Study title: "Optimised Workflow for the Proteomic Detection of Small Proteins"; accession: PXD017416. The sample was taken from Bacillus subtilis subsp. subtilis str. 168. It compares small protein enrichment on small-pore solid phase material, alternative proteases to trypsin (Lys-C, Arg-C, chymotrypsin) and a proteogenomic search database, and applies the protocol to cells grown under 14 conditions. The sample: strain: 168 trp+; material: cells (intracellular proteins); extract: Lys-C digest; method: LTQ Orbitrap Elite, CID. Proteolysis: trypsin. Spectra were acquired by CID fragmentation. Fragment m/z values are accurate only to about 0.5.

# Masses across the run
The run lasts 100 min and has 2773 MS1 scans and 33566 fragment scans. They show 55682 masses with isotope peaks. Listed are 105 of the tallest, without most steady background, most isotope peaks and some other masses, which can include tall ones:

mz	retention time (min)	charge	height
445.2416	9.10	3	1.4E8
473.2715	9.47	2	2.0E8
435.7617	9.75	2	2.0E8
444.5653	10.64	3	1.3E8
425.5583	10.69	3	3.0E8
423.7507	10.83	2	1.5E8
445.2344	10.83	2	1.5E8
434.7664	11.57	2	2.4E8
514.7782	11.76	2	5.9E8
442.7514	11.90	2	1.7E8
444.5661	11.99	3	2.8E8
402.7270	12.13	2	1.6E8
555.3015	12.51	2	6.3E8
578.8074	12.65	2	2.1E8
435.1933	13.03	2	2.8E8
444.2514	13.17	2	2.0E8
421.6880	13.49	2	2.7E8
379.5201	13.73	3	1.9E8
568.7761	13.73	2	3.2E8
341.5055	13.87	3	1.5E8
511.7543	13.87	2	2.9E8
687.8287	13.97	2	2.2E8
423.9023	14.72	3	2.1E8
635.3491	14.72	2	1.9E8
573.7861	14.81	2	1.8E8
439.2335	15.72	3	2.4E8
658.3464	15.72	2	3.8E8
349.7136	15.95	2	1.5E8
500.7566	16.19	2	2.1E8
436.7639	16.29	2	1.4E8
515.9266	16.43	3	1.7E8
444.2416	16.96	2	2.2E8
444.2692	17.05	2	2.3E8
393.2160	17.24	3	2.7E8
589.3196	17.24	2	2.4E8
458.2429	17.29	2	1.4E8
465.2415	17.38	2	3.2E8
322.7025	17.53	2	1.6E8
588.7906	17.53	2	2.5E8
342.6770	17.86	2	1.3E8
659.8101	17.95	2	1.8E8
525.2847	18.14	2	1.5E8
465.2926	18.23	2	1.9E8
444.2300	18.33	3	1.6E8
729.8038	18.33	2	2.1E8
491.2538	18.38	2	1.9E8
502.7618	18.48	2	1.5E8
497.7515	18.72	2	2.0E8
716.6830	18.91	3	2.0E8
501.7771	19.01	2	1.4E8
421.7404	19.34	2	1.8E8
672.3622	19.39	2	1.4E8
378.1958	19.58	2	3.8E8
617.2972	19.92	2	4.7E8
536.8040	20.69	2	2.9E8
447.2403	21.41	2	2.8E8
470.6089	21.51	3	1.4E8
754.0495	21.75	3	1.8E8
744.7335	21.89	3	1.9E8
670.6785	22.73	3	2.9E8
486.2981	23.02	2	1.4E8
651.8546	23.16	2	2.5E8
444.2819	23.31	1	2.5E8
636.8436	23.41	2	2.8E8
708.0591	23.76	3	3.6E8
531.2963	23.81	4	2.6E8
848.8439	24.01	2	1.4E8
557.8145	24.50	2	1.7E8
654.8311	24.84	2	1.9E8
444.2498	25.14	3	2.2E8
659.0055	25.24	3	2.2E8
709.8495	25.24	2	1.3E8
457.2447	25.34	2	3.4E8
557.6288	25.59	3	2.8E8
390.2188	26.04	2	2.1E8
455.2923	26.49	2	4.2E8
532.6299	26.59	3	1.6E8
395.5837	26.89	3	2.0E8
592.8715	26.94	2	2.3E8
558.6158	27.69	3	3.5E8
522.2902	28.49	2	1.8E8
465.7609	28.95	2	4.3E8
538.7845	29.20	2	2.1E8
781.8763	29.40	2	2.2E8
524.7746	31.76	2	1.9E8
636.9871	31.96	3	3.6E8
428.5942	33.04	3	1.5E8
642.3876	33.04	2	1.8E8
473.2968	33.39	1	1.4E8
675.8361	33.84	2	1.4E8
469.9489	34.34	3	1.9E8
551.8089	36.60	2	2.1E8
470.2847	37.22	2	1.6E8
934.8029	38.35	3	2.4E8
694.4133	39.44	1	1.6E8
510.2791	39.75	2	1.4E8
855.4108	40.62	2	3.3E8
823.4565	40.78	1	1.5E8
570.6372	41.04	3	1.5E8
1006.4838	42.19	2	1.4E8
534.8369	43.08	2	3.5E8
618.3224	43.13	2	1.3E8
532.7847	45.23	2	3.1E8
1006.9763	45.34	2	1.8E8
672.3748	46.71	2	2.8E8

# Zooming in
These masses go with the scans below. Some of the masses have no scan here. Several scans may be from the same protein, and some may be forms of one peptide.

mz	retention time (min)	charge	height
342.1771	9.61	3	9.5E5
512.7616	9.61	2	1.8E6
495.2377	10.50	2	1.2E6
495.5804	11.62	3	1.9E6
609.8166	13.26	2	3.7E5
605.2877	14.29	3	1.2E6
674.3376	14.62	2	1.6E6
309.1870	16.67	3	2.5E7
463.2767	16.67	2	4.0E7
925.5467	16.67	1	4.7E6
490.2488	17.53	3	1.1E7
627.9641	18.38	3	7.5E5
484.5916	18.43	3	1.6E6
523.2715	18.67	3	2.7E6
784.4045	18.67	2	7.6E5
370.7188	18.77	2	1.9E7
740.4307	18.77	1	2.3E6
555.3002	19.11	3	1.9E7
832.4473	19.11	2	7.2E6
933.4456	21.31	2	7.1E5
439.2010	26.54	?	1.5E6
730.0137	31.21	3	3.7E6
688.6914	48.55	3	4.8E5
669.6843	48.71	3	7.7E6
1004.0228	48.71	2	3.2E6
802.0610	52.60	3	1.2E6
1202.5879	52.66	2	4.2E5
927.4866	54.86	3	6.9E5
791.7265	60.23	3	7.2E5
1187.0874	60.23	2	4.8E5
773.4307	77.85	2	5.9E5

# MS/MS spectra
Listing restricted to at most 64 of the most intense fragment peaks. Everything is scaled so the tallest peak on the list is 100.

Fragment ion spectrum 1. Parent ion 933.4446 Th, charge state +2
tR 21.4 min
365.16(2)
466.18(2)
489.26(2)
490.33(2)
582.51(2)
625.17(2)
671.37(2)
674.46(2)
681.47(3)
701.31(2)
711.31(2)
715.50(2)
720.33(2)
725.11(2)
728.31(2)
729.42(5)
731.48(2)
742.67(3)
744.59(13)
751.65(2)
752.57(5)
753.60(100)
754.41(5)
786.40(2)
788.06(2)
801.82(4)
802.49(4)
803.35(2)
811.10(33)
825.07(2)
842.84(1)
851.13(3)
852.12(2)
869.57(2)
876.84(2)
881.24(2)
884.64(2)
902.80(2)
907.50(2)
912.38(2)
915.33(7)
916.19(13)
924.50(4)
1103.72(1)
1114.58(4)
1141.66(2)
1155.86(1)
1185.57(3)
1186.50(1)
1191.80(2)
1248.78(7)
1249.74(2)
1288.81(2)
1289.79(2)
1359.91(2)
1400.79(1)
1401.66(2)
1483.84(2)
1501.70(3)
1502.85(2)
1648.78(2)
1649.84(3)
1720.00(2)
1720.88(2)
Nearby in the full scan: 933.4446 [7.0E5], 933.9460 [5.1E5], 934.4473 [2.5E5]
Proposed peptide: NMN[Deamidated]GTVGPRGEASQTFAK (confidence 95%)
Assignments:
mz,ion
753.60,y15²⁺
811.10,y16²⁺
744.59,y15-H2O²⁺ or a8
1248.78,y12
752.57,y7
1114.58,b11
924.50,parent-H2O²⁺
1185.57,b12
1501.70,b15
1649.84,b16+i
681.47,y6
876.84,y17²⁺
625.17,y12²⁺
1648.78,b16
1720.00,b17
674.46,y13²⁺
1249.74,y12+i
466.18,y4
1502.85,b15+i
1720.88,b17+i
1186.50,b12+i

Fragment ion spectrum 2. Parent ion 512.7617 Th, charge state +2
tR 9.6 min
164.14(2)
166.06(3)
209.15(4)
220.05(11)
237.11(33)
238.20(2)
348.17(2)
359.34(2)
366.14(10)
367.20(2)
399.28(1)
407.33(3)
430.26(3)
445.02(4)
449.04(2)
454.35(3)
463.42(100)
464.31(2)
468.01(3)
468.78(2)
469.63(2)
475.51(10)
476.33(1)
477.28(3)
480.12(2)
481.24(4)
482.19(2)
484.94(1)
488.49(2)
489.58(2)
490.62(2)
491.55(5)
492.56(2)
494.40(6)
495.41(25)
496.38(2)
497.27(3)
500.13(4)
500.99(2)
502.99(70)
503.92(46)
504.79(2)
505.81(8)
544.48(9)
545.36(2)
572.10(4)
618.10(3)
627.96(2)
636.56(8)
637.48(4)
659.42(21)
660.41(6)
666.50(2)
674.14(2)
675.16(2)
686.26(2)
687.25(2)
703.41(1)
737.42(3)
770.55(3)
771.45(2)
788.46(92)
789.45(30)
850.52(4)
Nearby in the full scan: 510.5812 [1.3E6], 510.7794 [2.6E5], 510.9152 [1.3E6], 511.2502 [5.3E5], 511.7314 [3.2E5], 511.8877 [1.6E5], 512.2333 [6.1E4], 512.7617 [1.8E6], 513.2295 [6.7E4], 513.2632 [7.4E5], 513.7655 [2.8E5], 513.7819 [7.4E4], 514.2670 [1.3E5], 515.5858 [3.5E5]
Proposed peptide: VHEDNAAIR (confidence 99%)
Assignments:
mz,ion
463.42,y8²⁺
788.46,y7
237.11,b2
789.45,y7+i
659.42,y6
366.14,b3
544.48,y5
660.41,y6+i
481.24,b4
209.15,a2
850.52,b8
770.55,y7-H2O
430.26,y4
737.42,b7
359.34,y3
482.19,b4+i
367.20,b3+i
545.36,y5+i

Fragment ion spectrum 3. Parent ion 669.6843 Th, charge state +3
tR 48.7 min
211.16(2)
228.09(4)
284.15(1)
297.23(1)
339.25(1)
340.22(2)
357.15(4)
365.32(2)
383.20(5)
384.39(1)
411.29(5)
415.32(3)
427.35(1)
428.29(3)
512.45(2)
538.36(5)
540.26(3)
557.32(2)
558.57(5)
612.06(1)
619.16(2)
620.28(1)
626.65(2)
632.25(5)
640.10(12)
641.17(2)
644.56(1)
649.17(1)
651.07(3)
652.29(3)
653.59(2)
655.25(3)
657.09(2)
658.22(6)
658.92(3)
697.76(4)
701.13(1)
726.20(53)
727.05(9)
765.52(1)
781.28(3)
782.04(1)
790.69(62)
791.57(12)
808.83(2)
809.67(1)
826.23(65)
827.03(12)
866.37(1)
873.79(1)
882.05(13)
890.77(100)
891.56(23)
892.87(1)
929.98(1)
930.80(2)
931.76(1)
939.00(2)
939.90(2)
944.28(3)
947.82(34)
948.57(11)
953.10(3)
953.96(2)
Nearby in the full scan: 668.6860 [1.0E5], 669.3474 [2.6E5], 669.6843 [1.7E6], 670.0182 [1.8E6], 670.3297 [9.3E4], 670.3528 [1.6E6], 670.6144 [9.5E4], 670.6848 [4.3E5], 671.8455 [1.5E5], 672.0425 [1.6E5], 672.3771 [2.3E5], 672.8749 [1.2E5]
Proposed peptide: INEAEGDYGLSRLSELIK (confidence 99%)
Assignments:
mz,ion
890.77,y16²⁺
826.23,y15²⁺
790.69,y14²⁺
726.20,y13²⁺
947.82,y17²⁺
640.10,y11²⁺
558.57,y10²⁺
228.09,b2
357.15,b3
540.26,b5-NH3
428.29,b4
557.32,b5
340.22,b3-NH3

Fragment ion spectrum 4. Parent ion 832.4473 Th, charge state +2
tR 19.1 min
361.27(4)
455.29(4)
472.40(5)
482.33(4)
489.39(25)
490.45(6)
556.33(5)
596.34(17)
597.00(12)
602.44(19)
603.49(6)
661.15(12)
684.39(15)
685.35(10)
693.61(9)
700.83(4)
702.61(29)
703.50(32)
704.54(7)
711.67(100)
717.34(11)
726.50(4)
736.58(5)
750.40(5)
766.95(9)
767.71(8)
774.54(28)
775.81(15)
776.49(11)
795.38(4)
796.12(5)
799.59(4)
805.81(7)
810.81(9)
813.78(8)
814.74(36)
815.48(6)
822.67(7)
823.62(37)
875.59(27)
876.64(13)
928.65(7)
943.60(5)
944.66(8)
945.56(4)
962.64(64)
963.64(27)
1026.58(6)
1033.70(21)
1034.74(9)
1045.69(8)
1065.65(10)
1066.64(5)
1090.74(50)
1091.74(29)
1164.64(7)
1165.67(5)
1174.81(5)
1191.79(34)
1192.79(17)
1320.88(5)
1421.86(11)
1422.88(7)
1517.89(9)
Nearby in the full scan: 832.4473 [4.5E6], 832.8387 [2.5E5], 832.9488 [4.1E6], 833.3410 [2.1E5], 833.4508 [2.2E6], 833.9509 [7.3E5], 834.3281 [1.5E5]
Proposed peptide: IETETGASTATISRVK (confidence 99%)
Assignments:
mz,ion
711.67,y14²⁺
962.64,y9
1090.74,y11
823.62,parent-H2O²⁺
1191.79,y12
703.50,y6
1091.74,y11+i
774.54,y7
875.59,y8
963.64,y9+i
489.39,y4
1033.70,y10
602.44,y5
1192.79,y12+i
596.34,y12²⁺
684.39,b7-H2O
876.64,y8+i
661.15,y13²⁺
1421.86,y14
1517.89,b15
766.95,y15-H2O²⁺
1034.74,y10+i
944.66,y9-H2O
704.54,y6+i
1422.88,y14+i
490.45,y4+i
556.33,b5-H2O
1320.88,y13
472.40,y4-NH3
943.60,b10-H2O
1174.81,y12-NH3
455.29,b4-H2O

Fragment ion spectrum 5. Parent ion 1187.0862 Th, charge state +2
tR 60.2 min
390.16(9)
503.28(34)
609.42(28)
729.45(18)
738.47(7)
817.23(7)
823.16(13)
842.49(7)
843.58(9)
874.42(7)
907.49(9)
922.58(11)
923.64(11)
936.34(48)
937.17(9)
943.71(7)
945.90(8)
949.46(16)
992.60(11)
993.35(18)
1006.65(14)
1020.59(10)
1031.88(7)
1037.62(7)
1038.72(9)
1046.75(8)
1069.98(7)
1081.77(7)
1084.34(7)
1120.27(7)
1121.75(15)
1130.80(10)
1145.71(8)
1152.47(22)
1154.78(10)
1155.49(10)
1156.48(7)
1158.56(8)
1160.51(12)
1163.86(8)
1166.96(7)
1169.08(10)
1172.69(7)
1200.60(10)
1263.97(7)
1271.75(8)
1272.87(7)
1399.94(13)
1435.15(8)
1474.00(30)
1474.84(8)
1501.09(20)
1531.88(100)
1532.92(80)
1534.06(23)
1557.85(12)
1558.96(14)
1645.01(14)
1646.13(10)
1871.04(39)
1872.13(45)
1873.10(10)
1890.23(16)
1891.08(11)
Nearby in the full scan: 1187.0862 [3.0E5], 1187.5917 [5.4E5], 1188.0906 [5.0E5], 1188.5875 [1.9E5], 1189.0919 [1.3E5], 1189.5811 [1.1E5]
Proposed peptide: [Delta:H(2)C(2)]-AYELPELPYAYDALEPHIDK (confidence 65%) / something unlisted (confidence 35%)
Assignments:
mz,ion
1531.88,y13
1532.92,y13+i
936.34,y16²⁺
1872.13,y16+i
1871.04,y16
503.28,b4
609.42,y5
729.45,b6
1645.01,y14
823.16,y14²⁺
922.58,y8
992.60,y17²⁺
1646.13,y14+i
1020.59,y9-NH3
1200.60,y10
390.16,b3
1145.71,a10
1271.75,y11
738.47,y6
842.49,b7
1272.87,y11+i
1037.62,y9

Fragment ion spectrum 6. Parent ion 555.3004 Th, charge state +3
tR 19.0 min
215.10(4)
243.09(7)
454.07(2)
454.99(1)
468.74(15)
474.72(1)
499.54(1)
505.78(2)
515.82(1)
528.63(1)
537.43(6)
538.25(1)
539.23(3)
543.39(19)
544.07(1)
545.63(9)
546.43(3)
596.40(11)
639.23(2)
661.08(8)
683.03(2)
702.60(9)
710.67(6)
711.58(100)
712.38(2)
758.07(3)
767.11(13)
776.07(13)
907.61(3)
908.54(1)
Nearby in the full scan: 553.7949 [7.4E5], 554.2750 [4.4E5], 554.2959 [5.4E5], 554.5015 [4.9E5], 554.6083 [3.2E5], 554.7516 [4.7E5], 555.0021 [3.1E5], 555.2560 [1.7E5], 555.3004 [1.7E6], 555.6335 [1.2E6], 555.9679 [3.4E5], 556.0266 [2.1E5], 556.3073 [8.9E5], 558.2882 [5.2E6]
The same neutral mass as scan 4, at another charge and at about the same time. Shared peaks include that scan's y12²⁺, y13²⁺ and y14²⁺.
Proposed peptide: IETETGASTATISRVK (confidence 90%)
Assignments:
mz,ion
711.58,y14²⁺
468.74,y14-H2O³⁺
767.11,y15-H2O²⁺
776.07,y15²⁺
596.40,y12²⁺
702.60,y14-H2O²⁺ or b7
545.63,y11²⁺
661.08,y13²⁺
243.09,b2
215.10,a2

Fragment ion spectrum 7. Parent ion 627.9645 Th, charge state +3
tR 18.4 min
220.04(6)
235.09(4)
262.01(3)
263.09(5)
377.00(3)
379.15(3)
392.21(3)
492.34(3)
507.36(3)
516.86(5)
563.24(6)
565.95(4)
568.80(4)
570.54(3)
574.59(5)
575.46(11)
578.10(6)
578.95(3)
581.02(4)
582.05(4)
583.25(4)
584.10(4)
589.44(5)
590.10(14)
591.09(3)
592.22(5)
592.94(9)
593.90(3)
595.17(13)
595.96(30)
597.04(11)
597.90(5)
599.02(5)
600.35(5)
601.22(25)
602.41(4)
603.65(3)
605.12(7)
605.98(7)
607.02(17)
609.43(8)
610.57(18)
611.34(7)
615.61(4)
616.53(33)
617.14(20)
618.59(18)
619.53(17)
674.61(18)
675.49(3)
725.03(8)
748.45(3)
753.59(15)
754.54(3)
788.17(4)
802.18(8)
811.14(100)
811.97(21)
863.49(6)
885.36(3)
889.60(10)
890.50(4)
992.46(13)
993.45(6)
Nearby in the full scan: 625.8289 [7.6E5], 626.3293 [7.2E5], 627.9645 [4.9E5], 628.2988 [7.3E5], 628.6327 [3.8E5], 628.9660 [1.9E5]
Against scan 1, this peptide measures about 16.00 Da heavier. Shared peaks include scan 1's y13²⁺, y15²⁺ and y16²⁺.
Proposed peptide: NM[Oxidation]N[Deamidated]GTVGPRGEASQTFAK (confidence 95%)
Assignments:
mz,ion
811.14,y16²⁺
595.96,y11²⁺
601.22,b12²⁺
617.14,b6-NH3
674.61,y13²⁺
753.59,y15²⁺
590.10,y17³⁺
725.03,y14²⁺
863.49,y8-H2O
565.95,b11²⁺
788.17,b8
262.01,b2

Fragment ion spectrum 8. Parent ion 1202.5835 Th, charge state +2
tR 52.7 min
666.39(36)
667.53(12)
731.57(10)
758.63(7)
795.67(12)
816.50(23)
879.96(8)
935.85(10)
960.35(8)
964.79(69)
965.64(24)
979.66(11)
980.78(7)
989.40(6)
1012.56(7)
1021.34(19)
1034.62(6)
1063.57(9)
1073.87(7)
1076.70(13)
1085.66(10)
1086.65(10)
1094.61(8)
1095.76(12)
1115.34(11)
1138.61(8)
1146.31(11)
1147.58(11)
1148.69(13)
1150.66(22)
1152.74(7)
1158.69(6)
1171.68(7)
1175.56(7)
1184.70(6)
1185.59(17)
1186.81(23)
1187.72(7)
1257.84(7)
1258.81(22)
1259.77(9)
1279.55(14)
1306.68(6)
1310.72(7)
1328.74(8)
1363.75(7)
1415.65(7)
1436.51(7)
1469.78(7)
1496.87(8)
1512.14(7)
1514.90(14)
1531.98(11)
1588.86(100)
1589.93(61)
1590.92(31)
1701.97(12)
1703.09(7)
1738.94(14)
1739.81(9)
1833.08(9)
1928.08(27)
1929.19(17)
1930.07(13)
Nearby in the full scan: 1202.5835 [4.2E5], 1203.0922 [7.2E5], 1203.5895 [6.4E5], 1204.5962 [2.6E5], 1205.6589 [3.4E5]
Proposed peptide: AYELPELPYAYDALEPH[Carbamidomethyl]IDK (confidence 50%) / AYELPELPYAYDALEPHID[Carbamidomethyl]K (confidence 20%) / something unlisted (confidence 30%)
These differ only in where the modification sits.
Assignments, taking the likeliest candidate:
mz,ion
1588.86,y13
964.79,y16²⁺
1589.93,y13+i
666.39,y5
1928.08,y16
816.50,b7
1021.34,y17²⁺
1929.19,y16+i
1738.94,b15
1076.70,b9
1701.97,y14
667.53,y5+i
979.66,y8
1147.58,b10
1085.66,y18²⁺
1739.81,b15+i
1328.74,y11
1094.61,y9
1496.87,b13
1257.84,y10
980.78,y8+i
1703.09,y14+i

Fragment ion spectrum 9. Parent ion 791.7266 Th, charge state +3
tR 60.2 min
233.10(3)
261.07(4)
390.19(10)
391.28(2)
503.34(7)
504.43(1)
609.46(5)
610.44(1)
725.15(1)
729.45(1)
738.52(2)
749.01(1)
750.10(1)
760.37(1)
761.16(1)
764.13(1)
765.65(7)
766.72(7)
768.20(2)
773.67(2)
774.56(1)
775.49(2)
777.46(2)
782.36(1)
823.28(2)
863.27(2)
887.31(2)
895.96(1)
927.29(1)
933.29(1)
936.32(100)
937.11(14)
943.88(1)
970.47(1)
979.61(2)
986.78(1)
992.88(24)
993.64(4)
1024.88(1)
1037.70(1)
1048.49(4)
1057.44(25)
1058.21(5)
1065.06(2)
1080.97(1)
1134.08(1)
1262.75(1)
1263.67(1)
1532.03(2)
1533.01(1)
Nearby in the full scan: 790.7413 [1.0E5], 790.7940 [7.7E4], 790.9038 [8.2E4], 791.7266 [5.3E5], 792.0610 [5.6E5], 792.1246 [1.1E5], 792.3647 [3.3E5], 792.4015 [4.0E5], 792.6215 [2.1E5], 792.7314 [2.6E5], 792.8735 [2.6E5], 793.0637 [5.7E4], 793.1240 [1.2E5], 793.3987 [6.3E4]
Proposed peptide: [Delta:H(2)C(2)]-AYELPELPYAYDALEPHIDK (confidence 35%) / something unlisted (confidence 65%)
Assignments:
mz,ion
936.32,y16²⁺
1057.44,y18²⁺
992.88,y17²⁺
390.19,b3
503.34,b4
609.46,y5
261.07,b2
233.10,a2
887.31,y15²⁺
823.28,y14²⁺
391.28,b3+i
504.43,b4+i
610.44,y5+i

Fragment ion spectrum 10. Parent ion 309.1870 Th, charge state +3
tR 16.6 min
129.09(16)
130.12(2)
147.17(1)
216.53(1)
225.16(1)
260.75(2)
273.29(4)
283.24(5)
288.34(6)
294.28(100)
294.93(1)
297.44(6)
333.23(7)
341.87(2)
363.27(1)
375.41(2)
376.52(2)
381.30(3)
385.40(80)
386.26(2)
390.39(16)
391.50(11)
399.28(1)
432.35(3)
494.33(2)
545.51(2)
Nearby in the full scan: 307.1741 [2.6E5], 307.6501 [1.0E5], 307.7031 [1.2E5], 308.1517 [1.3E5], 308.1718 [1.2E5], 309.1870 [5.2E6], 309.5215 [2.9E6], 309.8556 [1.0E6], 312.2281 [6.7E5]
Proposed peptide: [Carbamidomethyl]-VSHLVSVK (confidence 85%) / something unlisted (confidence 15%)
Assignments:
mz,ion
385.40,y7²⁺
390.39,b7²⁺
129.09,a1 or y1-H2O
333.23,y3
297.44,b5²⁺
288.34,b5-H2O²⁺
273.29,y5²⁺
432.35,y4
494.33,b4

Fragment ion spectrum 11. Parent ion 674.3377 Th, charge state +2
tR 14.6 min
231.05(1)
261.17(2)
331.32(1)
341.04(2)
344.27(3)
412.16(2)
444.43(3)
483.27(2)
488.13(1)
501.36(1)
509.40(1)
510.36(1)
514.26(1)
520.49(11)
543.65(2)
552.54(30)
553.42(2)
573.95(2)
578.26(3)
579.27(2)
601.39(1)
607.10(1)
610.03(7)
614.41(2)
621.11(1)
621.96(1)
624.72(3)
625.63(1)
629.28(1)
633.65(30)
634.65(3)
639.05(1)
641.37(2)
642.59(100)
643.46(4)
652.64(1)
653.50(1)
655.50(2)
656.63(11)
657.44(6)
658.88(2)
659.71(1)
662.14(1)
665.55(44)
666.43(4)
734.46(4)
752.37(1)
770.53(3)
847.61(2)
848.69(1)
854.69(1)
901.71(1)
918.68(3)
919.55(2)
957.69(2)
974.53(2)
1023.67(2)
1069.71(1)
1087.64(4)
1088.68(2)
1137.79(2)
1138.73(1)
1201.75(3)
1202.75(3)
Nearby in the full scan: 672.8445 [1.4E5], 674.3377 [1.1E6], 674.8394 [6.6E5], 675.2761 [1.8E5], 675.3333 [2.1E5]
Proposed peptide: EDNAAIRGM[Oxidation]INK (confidence 99%)
Assignments:
mz,ion
665.55,parent-H2O²⁺
552.54,y10²⁺
610.03,y11²⁺
1087.64,b10
734.46,y6
578.26,y5
770.53,b7
918.68,y8
412.16,b4-H2O
847.61,y7
1088.68,b10+i
919.55,y8+i
848.69,y7+i

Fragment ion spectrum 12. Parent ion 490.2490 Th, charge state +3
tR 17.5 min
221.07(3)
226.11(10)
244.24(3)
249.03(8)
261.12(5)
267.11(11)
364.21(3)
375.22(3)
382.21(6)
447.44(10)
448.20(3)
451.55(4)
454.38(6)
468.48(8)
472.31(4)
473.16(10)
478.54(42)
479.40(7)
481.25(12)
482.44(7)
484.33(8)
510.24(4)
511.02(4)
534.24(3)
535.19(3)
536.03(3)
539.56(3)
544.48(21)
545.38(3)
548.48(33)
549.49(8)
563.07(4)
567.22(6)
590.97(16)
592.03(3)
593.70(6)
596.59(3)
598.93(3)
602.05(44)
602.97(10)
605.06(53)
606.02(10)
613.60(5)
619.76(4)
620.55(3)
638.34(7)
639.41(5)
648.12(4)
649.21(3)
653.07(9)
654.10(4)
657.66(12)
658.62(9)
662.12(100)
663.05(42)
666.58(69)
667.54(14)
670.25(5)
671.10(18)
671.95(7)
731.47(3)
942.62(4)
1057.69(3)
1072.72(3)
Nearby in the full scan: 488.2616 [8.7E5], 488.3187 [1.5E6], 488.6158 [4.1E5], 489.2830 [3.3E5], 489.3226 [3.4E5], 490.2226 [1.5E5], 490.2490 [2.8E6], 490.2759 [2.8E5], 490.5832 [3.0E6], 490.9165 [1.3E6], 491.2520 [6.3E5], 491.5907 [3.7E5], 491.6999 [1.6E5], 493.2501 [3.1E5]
Proposed peptide: HEDNAAIRGMINK (confidence 99%)
Assignments:
mz,ion
662.12,b12²⁺
666.58,y12²⁺
605.06,b11²⁺
602.05,y11²⁺
548.48,b10²⁺
544.48,y10²⁺
657.66,y12-H2O²⁺ or y12-NH3²⁺
267.11,b2
653.07,b12-H2O²⁺
249.03,b2-H2O or b4²⁺
638.34,b6
567.22,b5
454.38,b8²⁺
382.21,b3
261.12,y2
364.21,b3-H2O

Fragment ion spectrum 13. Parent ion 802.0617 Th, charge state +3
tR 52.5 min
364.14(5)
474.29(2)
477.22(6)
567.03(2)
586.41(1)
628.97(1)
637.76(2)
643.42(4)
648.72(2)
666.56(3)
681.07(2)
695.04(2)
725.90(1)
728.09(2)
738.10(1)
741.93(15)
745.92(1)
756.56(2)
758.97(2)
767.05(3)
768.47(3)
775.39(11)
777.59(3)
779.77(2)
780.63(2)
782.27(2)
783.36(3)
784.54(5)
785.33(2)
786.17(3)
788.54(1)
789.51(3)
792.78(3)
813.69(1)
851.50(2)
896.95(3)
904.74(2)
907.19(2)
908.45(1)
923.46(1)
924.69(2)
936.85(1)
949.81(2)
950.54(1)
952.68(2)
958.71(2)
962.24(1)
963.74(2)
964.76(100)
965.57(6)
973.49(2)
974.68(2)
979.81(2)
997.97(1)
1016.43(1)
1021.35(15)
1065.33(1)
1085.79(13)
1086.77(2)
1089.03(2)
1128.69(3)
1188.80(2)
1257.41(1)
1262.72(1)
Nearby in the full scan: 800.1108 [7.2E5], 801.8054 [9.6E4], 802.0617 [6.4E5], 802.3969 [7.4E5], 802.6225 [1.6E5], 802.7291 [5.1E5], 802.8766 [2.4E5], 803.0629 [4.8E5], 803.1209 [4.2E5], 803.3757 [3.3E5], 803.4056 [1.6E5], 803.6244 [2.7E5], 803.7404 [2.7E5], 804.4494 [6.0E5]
Proposed peptide: AYELPELPYAYDALEPH[Carbamidomethyl]IDK (confidence 20%) / AYELPELPYAYDALEPHID[Carbamidomethyl]K (confidence 10%) / something unlisted (confidence 70%)
These differ only in where the modification sits.
Assignments, taking the likeliest candidate:
mz,ion
964.76,y16²⁺
1021.35,y17²⁺
1085.79,y18²⁺
477.22,b4
364.14,b3
643.42,y16³⁺
681.07,y17³⁺
851.50,y14²⁺

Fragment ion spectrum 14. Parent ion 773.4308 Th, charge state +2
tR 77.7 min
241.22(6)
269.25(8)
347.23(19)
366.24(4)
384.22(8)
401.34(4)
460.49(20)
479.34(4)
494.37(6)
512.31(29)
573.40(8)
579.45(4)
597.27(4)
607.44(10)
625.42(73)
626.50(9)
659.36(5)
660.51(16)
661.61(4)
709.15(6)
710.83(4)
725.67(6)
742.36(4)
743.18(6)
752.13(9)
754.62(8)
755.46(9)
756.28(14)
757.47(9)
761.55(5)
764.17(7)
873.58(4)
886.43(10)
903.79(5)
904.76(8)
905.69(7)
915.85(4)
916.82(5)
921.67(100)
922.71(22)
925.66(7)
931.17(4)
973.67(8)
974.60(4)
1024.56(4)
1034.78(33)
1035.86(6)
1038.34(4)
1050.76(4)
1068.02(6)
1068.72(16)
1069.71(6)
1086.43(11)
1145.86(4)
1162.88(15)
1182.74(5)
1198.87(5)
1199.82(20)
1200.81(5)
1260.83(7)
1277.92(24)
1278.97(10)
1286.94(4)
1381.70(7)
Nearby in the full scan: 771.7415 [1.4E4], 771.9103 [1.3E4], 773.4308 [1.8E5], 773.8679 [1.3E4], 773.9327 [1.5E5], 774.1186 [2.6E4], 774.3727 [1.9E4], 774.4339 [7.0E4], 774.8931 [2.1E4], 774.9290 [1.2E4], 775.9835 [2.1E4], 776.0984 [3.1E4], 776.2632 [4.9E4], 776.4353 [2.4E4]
Proposed peptide: [Delta:H(2)C(2)]-ELDQLFNSILSLK (confidence 85%) / something unlisted (confidence 15%)
Assignments:
mz,ion
921.67,y8
625.42,b5
1034.78,y9
512.31,b4
1277.92,y11
922.71,y8+i
1199.82,b10
460.49,y4
347.23,y3
660.51,y6
1068.72,b9-H2O
1162.88,y10
1086.43,b9
607.44,b5-H2O
886.43,b7
1278.97,y11+i
626.50,b5+i
755.46,b6-NH3
573.40,y5
973.67,b8
754.62,b6-H2O
384.22,b3
904.76,y8-NH3
269.25,b2
1260.83,y11-NH3
1381.70,b12-H2O
241.22,a2
1035.86,y9+i
494.37,b4-H2O
1182.74,b10-NH3
1200.81,b10+i
661.61,y6+i
366.24,b3-H2O
974.60,b8+i
1286.94,b11
1145.86,y10-NH3

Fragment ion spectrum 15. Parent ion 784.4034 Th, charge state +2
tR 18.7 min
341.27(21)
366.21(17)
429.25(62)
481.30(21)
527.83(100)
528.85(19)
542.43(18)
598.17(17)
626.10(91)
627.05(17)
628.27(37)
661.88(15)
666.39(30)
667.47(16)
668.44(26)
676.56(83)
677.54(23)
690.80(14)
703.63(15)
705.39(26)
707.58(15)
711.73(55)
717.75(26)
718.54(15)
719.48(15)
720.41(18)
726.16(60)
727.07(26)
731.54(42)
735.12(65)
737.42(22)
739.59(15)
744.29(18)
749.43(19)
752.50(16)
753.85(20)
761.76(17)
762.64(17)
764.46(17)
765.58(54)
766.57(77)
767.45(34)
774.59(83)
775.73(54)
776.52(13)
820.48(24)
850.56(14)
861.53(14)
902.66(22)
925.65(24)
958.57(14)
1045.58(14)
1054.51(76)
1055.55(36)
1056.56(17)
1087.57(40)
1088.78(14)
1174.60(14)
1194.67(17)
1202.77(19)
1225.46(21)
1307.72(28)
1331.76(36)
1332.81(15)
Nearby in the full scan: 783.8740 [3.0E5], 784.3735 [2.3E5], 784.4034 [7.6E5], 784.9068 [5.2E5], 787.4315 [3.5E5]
Against scan 12, this peptide measures about 99.07 Da heavier. Shifted by that mass, divided by the ion's charge: scan 12's b2 to 366.21 (b3 here), b3 to 481.30 (b4 here), b5 to 666.39 (b6 here), b6 to 737.42 (b7 here), b12²⁺ to 711.73 (b13²⁺ here).
Proposed peptide: VHEDNAAIRGMINK (confidence 99%)
Assignments:
mz,ion
735.12,y13²⁺
711.73,b13²⁺
1087.57,y10
1331.76,y12
666.39,b6
1307.72,b12
737.42,b7
902.66,y8
481.30,b4
1202.77,y11
720.41,b7-NH3
366.21,b3
1194.67,b11
667.47,b6+i
1332.81,y12+i
850.56,b8
1045.58,b10-H2O

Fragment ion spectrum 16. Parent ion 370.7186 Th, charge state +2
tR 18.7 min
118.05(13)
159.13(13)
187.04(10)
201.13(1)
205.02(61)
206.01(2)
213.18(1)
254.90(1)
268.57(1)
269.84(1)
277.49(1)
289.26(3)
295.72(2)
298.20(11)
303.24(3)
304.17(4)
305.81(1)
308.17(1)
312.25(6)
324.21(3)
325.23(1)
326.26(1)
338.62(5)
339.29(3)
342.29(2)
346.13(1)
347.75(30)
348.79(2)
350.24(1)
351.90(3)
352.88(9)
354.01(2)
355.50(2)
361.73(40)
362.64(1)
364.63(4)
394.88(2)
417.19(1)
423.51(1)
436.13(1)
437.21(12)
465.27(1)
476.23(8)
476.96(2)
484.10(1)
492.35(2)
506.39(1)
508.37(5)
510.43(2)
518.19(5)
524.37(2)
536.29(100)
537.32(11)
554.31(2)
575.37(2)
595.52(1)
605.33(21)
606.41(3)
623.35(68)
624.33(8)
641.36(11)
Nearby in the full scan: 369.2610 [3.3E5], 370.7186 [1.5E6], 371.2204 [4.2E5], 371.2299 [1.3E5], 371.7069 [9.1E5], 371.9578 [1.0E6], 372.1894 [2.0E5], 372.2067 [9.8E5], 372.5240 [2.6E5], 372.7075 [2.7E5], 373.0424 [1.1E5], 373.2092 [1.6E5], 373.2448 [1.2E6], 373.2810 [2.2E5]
Proposed peptide: VSHLVSV (confidence 99%)
Assignments:
mz,ion
536.29,b5
623.35,b6
205.02,y2
361.73,parent-H2O²⁺
605.33,b6-H2O
118.05,y1
159.13,a2
437.21,b4
537.32,b5+i
641.36,y6
187.04,b2
624.33,b6+i
508.37,a5
518.19,b5-H2O
304.17,y3
606.41,b6-H2O+i
324.21,b3
554.31,y5

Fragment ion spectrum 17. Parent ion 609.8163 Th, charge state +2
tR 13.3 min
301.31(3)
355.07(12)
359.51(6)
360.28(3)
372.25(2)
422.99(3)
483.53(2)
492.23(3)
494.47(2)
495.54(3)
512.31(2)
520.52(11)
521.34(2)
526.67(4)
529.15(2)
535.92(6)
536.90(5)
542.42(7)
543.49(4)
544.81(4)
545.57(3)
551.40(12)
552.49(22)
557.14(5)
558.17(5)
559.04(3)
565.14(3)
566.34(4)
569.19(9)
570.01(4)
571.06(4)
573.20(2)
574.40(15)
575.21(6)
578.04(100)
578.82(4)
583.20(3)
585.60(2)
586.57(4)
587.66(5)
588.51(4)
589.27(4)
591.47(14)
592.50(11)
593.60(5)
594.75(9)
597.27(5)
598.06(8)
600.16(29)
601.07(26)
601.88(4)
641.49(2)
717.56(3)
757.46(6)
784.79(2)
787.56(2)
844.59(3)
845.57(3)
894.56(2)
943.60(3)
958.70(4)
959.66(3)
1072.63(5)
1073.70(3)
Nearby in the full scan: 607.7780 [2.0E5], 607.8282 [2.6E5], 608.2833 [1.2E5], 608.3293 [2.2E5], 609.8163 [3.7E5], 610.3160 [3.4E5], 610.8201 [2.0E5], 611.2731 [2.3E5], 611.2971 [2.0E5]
Against scan 11, this peptide measures about 129.04 Da lighter. Recurring here: scan 11's y5 and y10²⁺. Shifted by that mass: that scan's b7 to 641.49 (b6 here).
Proposed peptide: DNAAIRGM[Oxidation]INK (confidence 99%)
Assignments:
mz,ion
578.04,y5
552.49,y10²⁺
355.07,b4-NH3
1072.63,b10
1073.70,b10+i
641.49,b6
372.25,b4

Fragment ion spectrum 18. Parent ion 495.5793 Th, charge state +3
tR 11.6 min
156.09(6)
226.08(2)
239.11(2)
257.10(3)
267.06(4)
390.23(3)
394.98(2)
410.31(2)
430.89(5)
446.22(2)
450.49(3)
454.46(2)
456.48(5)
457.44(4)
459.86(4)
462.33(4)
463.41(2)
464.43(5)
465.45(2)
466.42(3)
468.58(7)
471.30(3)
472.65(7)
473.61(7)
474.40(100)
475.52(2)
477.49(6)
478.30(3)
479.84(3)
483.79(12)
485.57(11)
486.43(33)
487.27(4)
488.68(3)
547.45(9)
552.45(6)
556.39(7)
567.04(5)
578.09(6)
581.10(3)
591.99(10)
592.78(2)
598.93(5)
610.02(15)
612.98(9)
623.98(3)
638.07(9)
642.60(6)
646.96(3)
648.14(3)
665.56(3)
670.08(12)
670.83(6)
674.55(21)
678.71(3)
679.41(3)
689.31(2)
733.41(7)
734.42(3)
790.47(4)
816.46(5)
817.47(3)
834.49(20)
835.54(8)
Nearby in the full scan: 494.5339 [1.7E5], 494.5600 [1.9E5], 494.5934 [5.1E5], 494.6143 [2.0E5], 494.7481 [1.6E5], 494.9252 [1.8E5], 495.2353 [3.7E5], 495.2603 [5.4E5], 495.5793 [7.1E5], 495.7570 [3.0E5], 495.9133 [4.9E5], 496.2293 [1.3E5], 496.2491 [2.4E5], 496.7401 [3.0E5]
Against scan 12, this peptide measures about 15.99 Da heavier. Shared peaks include that scan's b2 and b6. Shifted by that mass, divided by the ion's charge: that scan's b11²⁺ to 612.98, b12²⁺ to 670.08, y11²⁺ to 610.02, y12²⁺ to 674.55.
Proposed peptide: HEDNAAIRGM[Oxidation]INK (confidence 99%)
Assignments:
mz,ion
486.43,y9-H2O²⁺
674.55,y12²⁺
610.02,y11²⁺
670.08,b12²⁺
638.07,b6
612.98,b11²⁺
547.45,b10-H2O²⁺
267.06,b2
239.11,a2

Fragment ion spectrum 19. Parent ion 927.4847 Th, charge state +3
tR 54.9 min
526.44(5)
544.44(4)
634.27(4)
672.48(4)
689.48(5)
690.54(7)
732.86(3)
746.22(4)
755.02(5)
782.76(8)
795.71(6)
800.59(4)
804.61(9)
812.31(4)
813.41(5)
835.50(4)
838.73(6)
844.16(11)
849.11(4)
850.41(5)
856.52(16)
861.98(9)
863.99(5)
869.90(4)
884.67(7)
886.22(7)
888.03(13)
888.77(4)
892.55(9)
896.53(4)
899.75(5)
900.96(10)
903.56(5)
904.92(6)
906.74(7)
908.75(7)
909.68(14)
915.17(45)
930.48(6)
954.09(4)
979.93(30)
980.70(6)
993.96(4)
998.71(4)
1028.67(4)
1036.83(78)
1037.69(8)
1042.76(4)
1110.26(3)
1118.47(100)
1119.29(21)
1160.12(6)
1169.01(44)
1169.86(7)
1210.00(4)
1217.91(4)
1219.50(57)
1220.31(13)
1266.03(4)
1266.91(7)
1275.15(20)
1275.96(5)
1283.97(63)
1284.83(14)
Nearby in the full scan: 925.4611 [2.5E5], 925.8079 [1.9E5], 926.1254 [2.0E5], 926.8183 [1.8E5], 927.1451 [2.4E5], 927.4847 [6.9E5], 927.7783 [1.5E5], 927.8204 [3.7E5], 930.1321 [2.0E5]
Proposed peptide: VLETTYN[Deamidated]VPVVLWDERLTTMAAEK selected as M+1 (confidence 55%) / VLETTYNVPVVLWDERLTTMAAEK selected as M+2 (confidence 20%) / something unlisted (confidence 25%)
Deamidation and a 13C precursor both add about 1 Da.
Assignments, taking the likeliest candidate:
mz,ion
1118.47,y19²⁺
1036.83,y18²⁺
1283.97,y22²⁺
1219.50,y21²⁺
1169.01,y20²⁺
979.93,y17²⁺
1275.15,y22-H2O²⁺
856.52,y22³⁺
544.44,b5

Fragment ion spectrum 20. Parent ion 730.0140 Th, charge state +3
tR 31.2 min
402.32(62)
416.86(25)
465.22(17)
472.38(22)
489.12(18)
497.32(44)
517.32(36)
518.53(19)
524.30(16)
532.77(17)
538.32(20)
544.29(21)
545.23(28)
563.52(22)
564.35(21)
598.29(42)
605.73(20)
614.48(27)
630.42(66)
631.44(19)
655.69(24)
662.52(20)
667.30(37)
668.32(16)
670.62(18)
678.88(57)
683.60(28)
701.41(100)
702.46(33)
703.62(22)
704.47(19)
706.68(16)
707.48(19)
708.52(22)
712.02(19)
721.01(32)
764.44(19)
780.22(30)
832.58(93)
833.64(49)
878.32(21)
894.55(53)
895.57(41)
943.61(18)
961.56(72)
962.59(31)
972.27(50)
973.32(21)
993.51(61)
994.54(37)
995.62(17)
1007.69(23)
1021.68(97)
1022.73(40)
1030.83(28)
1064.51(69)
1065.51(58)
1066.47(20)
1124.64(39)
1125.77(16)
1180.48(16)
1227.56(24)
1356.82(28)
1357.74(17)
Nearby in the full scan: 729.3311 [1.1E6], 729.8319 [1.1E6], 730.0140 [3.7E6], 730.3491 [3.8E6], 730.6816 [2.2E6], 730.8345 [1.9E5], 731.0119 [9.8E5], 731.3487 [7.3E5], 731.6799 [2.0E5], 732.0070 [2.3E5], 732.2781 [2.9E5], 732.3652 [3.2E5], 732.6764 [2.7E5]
Proposed peptide: RC[Carbamidomethyl]LNYGNDAYEMALDRVK (confidence 99%)
Assignments:
mz,ion
701.41,y6
1021.68,b17²⁺
832.58,y7
961.56,y8
1064.51,b9
630.42,y5
402.32,y3
993.51,b8
1065.51,b9+i
678.88,b11²⁺
972.27,b16²⁺
833.64,y7+i
497.32,b8²⁺
598.29,y10²⁺
1124.64,y9
994.54,b8+i
517.32,y4
702.46,y6+i
962.59,y8+i
780.22,b13²⁺
614.48,b10²⁺
416.86,y7²⁺
1227.56,b10
1007.69,y17-H2O²⁺
878.32,b7
544.29,b4
707.48,b5
764.44,b6
631.44,y5+i
943.61,y8-H2O
532.77,b9²⁺
1125.77,y9+i

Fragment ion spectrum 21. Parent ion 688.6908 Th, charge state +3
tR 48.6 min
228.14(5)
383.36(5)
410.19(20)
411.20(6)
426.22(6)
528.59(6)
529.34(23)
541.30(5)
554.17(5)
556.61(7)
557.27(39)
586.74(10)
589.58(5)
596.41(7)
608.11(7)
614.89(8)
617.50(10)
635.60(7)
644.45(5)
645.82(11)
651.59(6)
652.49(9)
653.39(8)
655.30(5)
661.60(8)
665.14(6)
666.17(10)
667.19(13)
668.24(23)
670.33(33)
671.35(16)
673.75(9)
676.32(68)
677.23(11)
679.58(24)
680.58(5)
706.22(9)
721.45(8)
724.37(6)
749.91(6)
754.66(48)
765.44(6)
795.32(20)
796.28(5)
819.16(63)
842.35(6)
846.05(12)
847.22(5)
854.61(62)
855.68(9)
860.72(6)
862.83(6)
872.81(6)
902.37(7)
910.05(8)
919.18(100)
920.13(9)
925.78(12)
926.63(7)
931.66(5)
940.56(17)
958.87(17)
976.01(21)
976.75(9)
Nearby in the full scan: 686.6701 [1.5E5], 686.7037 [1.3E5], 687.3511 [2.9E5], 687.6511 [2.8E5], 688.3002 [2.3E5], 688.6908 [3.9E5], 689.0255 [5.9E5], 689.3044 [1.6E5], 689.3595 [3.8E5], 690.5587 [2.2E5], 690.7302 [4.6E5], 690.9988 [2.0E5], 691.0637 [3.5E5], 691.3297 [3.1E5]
Compared with scan 3, the neutral mass is about 57.02 Da heavier. Shared peaks include scan 3's b2 and b5. Shifted by that mass, divided by the ion's charge: scan 3's y10²⁺ to 586.74, y11²⁺ to 668.24, y13²⁺ to 754.66, y14²⁺ to 819.16, y15²⁺ to 854.61.
Proposed peptide: INEAEGDYGLSRLSE[Carbamidomethyl]LIK (confidence 65%) / something unlisted (confidence 35%)
Assignments:
mz,ion
919.18,y16²⁺
819.16,y14²⁺
854.61,y15²⁺
754.66,y13²⁺
557.27,b5
668.24,y11²⁺
529.34,a5
976.01,y17²⁺
410.19,b4-H2O
586.74,y10²⁺
228.14,b2
541.30,y4-H2O

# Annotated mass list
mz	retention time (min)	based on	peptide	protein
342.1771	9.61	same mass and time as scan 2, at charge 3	VHEDNAAIR	rpmD
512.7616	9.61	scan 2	VHEDNAAIR	rpmD
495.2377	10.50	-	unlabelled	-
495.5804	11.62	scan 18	HEDNAAIRGM[Oxidation]INK	rpmD
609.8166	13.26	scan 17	DNAAIRGM[Oxidation]INK	rpmD
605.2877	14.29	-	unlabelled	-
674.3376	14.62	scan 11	EDNAAIRGM[Oxidation]INK	rpmD
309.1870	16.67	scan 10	[Carbamidomethyl]-VSHLVSVK	rpmD
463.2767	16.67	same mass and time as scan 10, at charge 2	[Carbamidomethyl]-VSHLVSVK	rpmD
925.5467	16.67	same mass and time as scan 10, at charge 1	[Carbamidomethyl]-VSHLVSVK	rpmD
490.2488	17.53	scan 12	HEDNAAIRGMINK	rpmD
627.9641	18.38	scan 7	NM[Oxidation]N[Deamidated]GTVGPRGEASQTFAK	yrrK
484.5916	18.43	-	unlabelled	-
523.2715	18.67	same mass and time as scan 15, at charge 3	VHEDNAAIRGMINK	rpmD
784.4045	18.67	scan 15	VHEDNAAIRGMINK	rpmD
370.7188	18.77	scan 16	VSHLVSV	rpmD
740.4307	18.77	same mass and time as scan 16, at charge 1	VSHLVSV	rpmD
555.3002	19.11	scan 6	IETETGASTATISRVK	yerC
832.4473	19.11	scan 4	IETETGASTATISRVK	yerC
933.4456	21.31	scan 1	NMN[Deamidated]GTVGPRGEASQTFAK	yrrK
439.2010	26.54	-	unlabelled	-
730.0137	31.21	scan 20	RC[Carbamidomethyl]LNYGNDAYEMALDRVK	yerC
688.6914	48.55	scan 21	INEAEGDYGLSRLSE[Carbamidomethyl]LIK (uncertain)	yrrK, if the peptide is right
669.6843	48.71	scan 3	INEAEGDYGLSRLSELIK	yrrK
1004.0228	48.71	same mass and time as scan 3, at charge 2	INEAEGDYGLSRLSELIK	yrrK
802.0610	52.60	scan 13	AYELPELPYAYDALEPH[Carbamidomethyl]IDK (only a guess)	sodA, if the peptide is right
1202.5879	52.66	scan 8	AYELPELPYAYDALEPH[Carbamidomethyl]IDK (only a guess)	sodA, if the peptide is right
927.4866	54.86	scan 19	VLETTYN[Deamidated]VPVVLWDERLTTMAAEK selected as M+1 (uncertain)	yrrK, if the peptide is right
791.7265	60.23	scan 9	[Delta:H(2)C(2)]-AYELPELPYAYDALEPHIDK (only a guess)	sodA, if the peptide is right
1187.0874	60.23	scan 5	[Delta:H(2)C(2)]-AYELPELPYAYDALEPHIDK (uncertain)	sodA, if the peptide is right
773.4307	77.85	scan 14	[Delta:H(2)C(2)]-ELDQLFNSILSLK	yerC

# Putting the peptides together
- Scans 1, 3 and 7: 2 peptides of Putative pre-16S rRNA nuclease (yrrK, O34634). These scans cover residues 33-50 and 64-81 of its 138 residues. Scans 19 and 21 may belong here too.
- Scans 2, 10, 11, 12, 15, 16, 17 and 18: 7 peptides of Large ribosomal subunit protein uL30 (rpmD, P19947). These scans cover residues 36-57 of its 59 residues.
- Scans 4, 6, 14 and 20: 3 peptides of Uncharacterized protein YerC (yerC, Q7BVT7). These scans cover residues 10-22 and 62-95 of its 104 residues.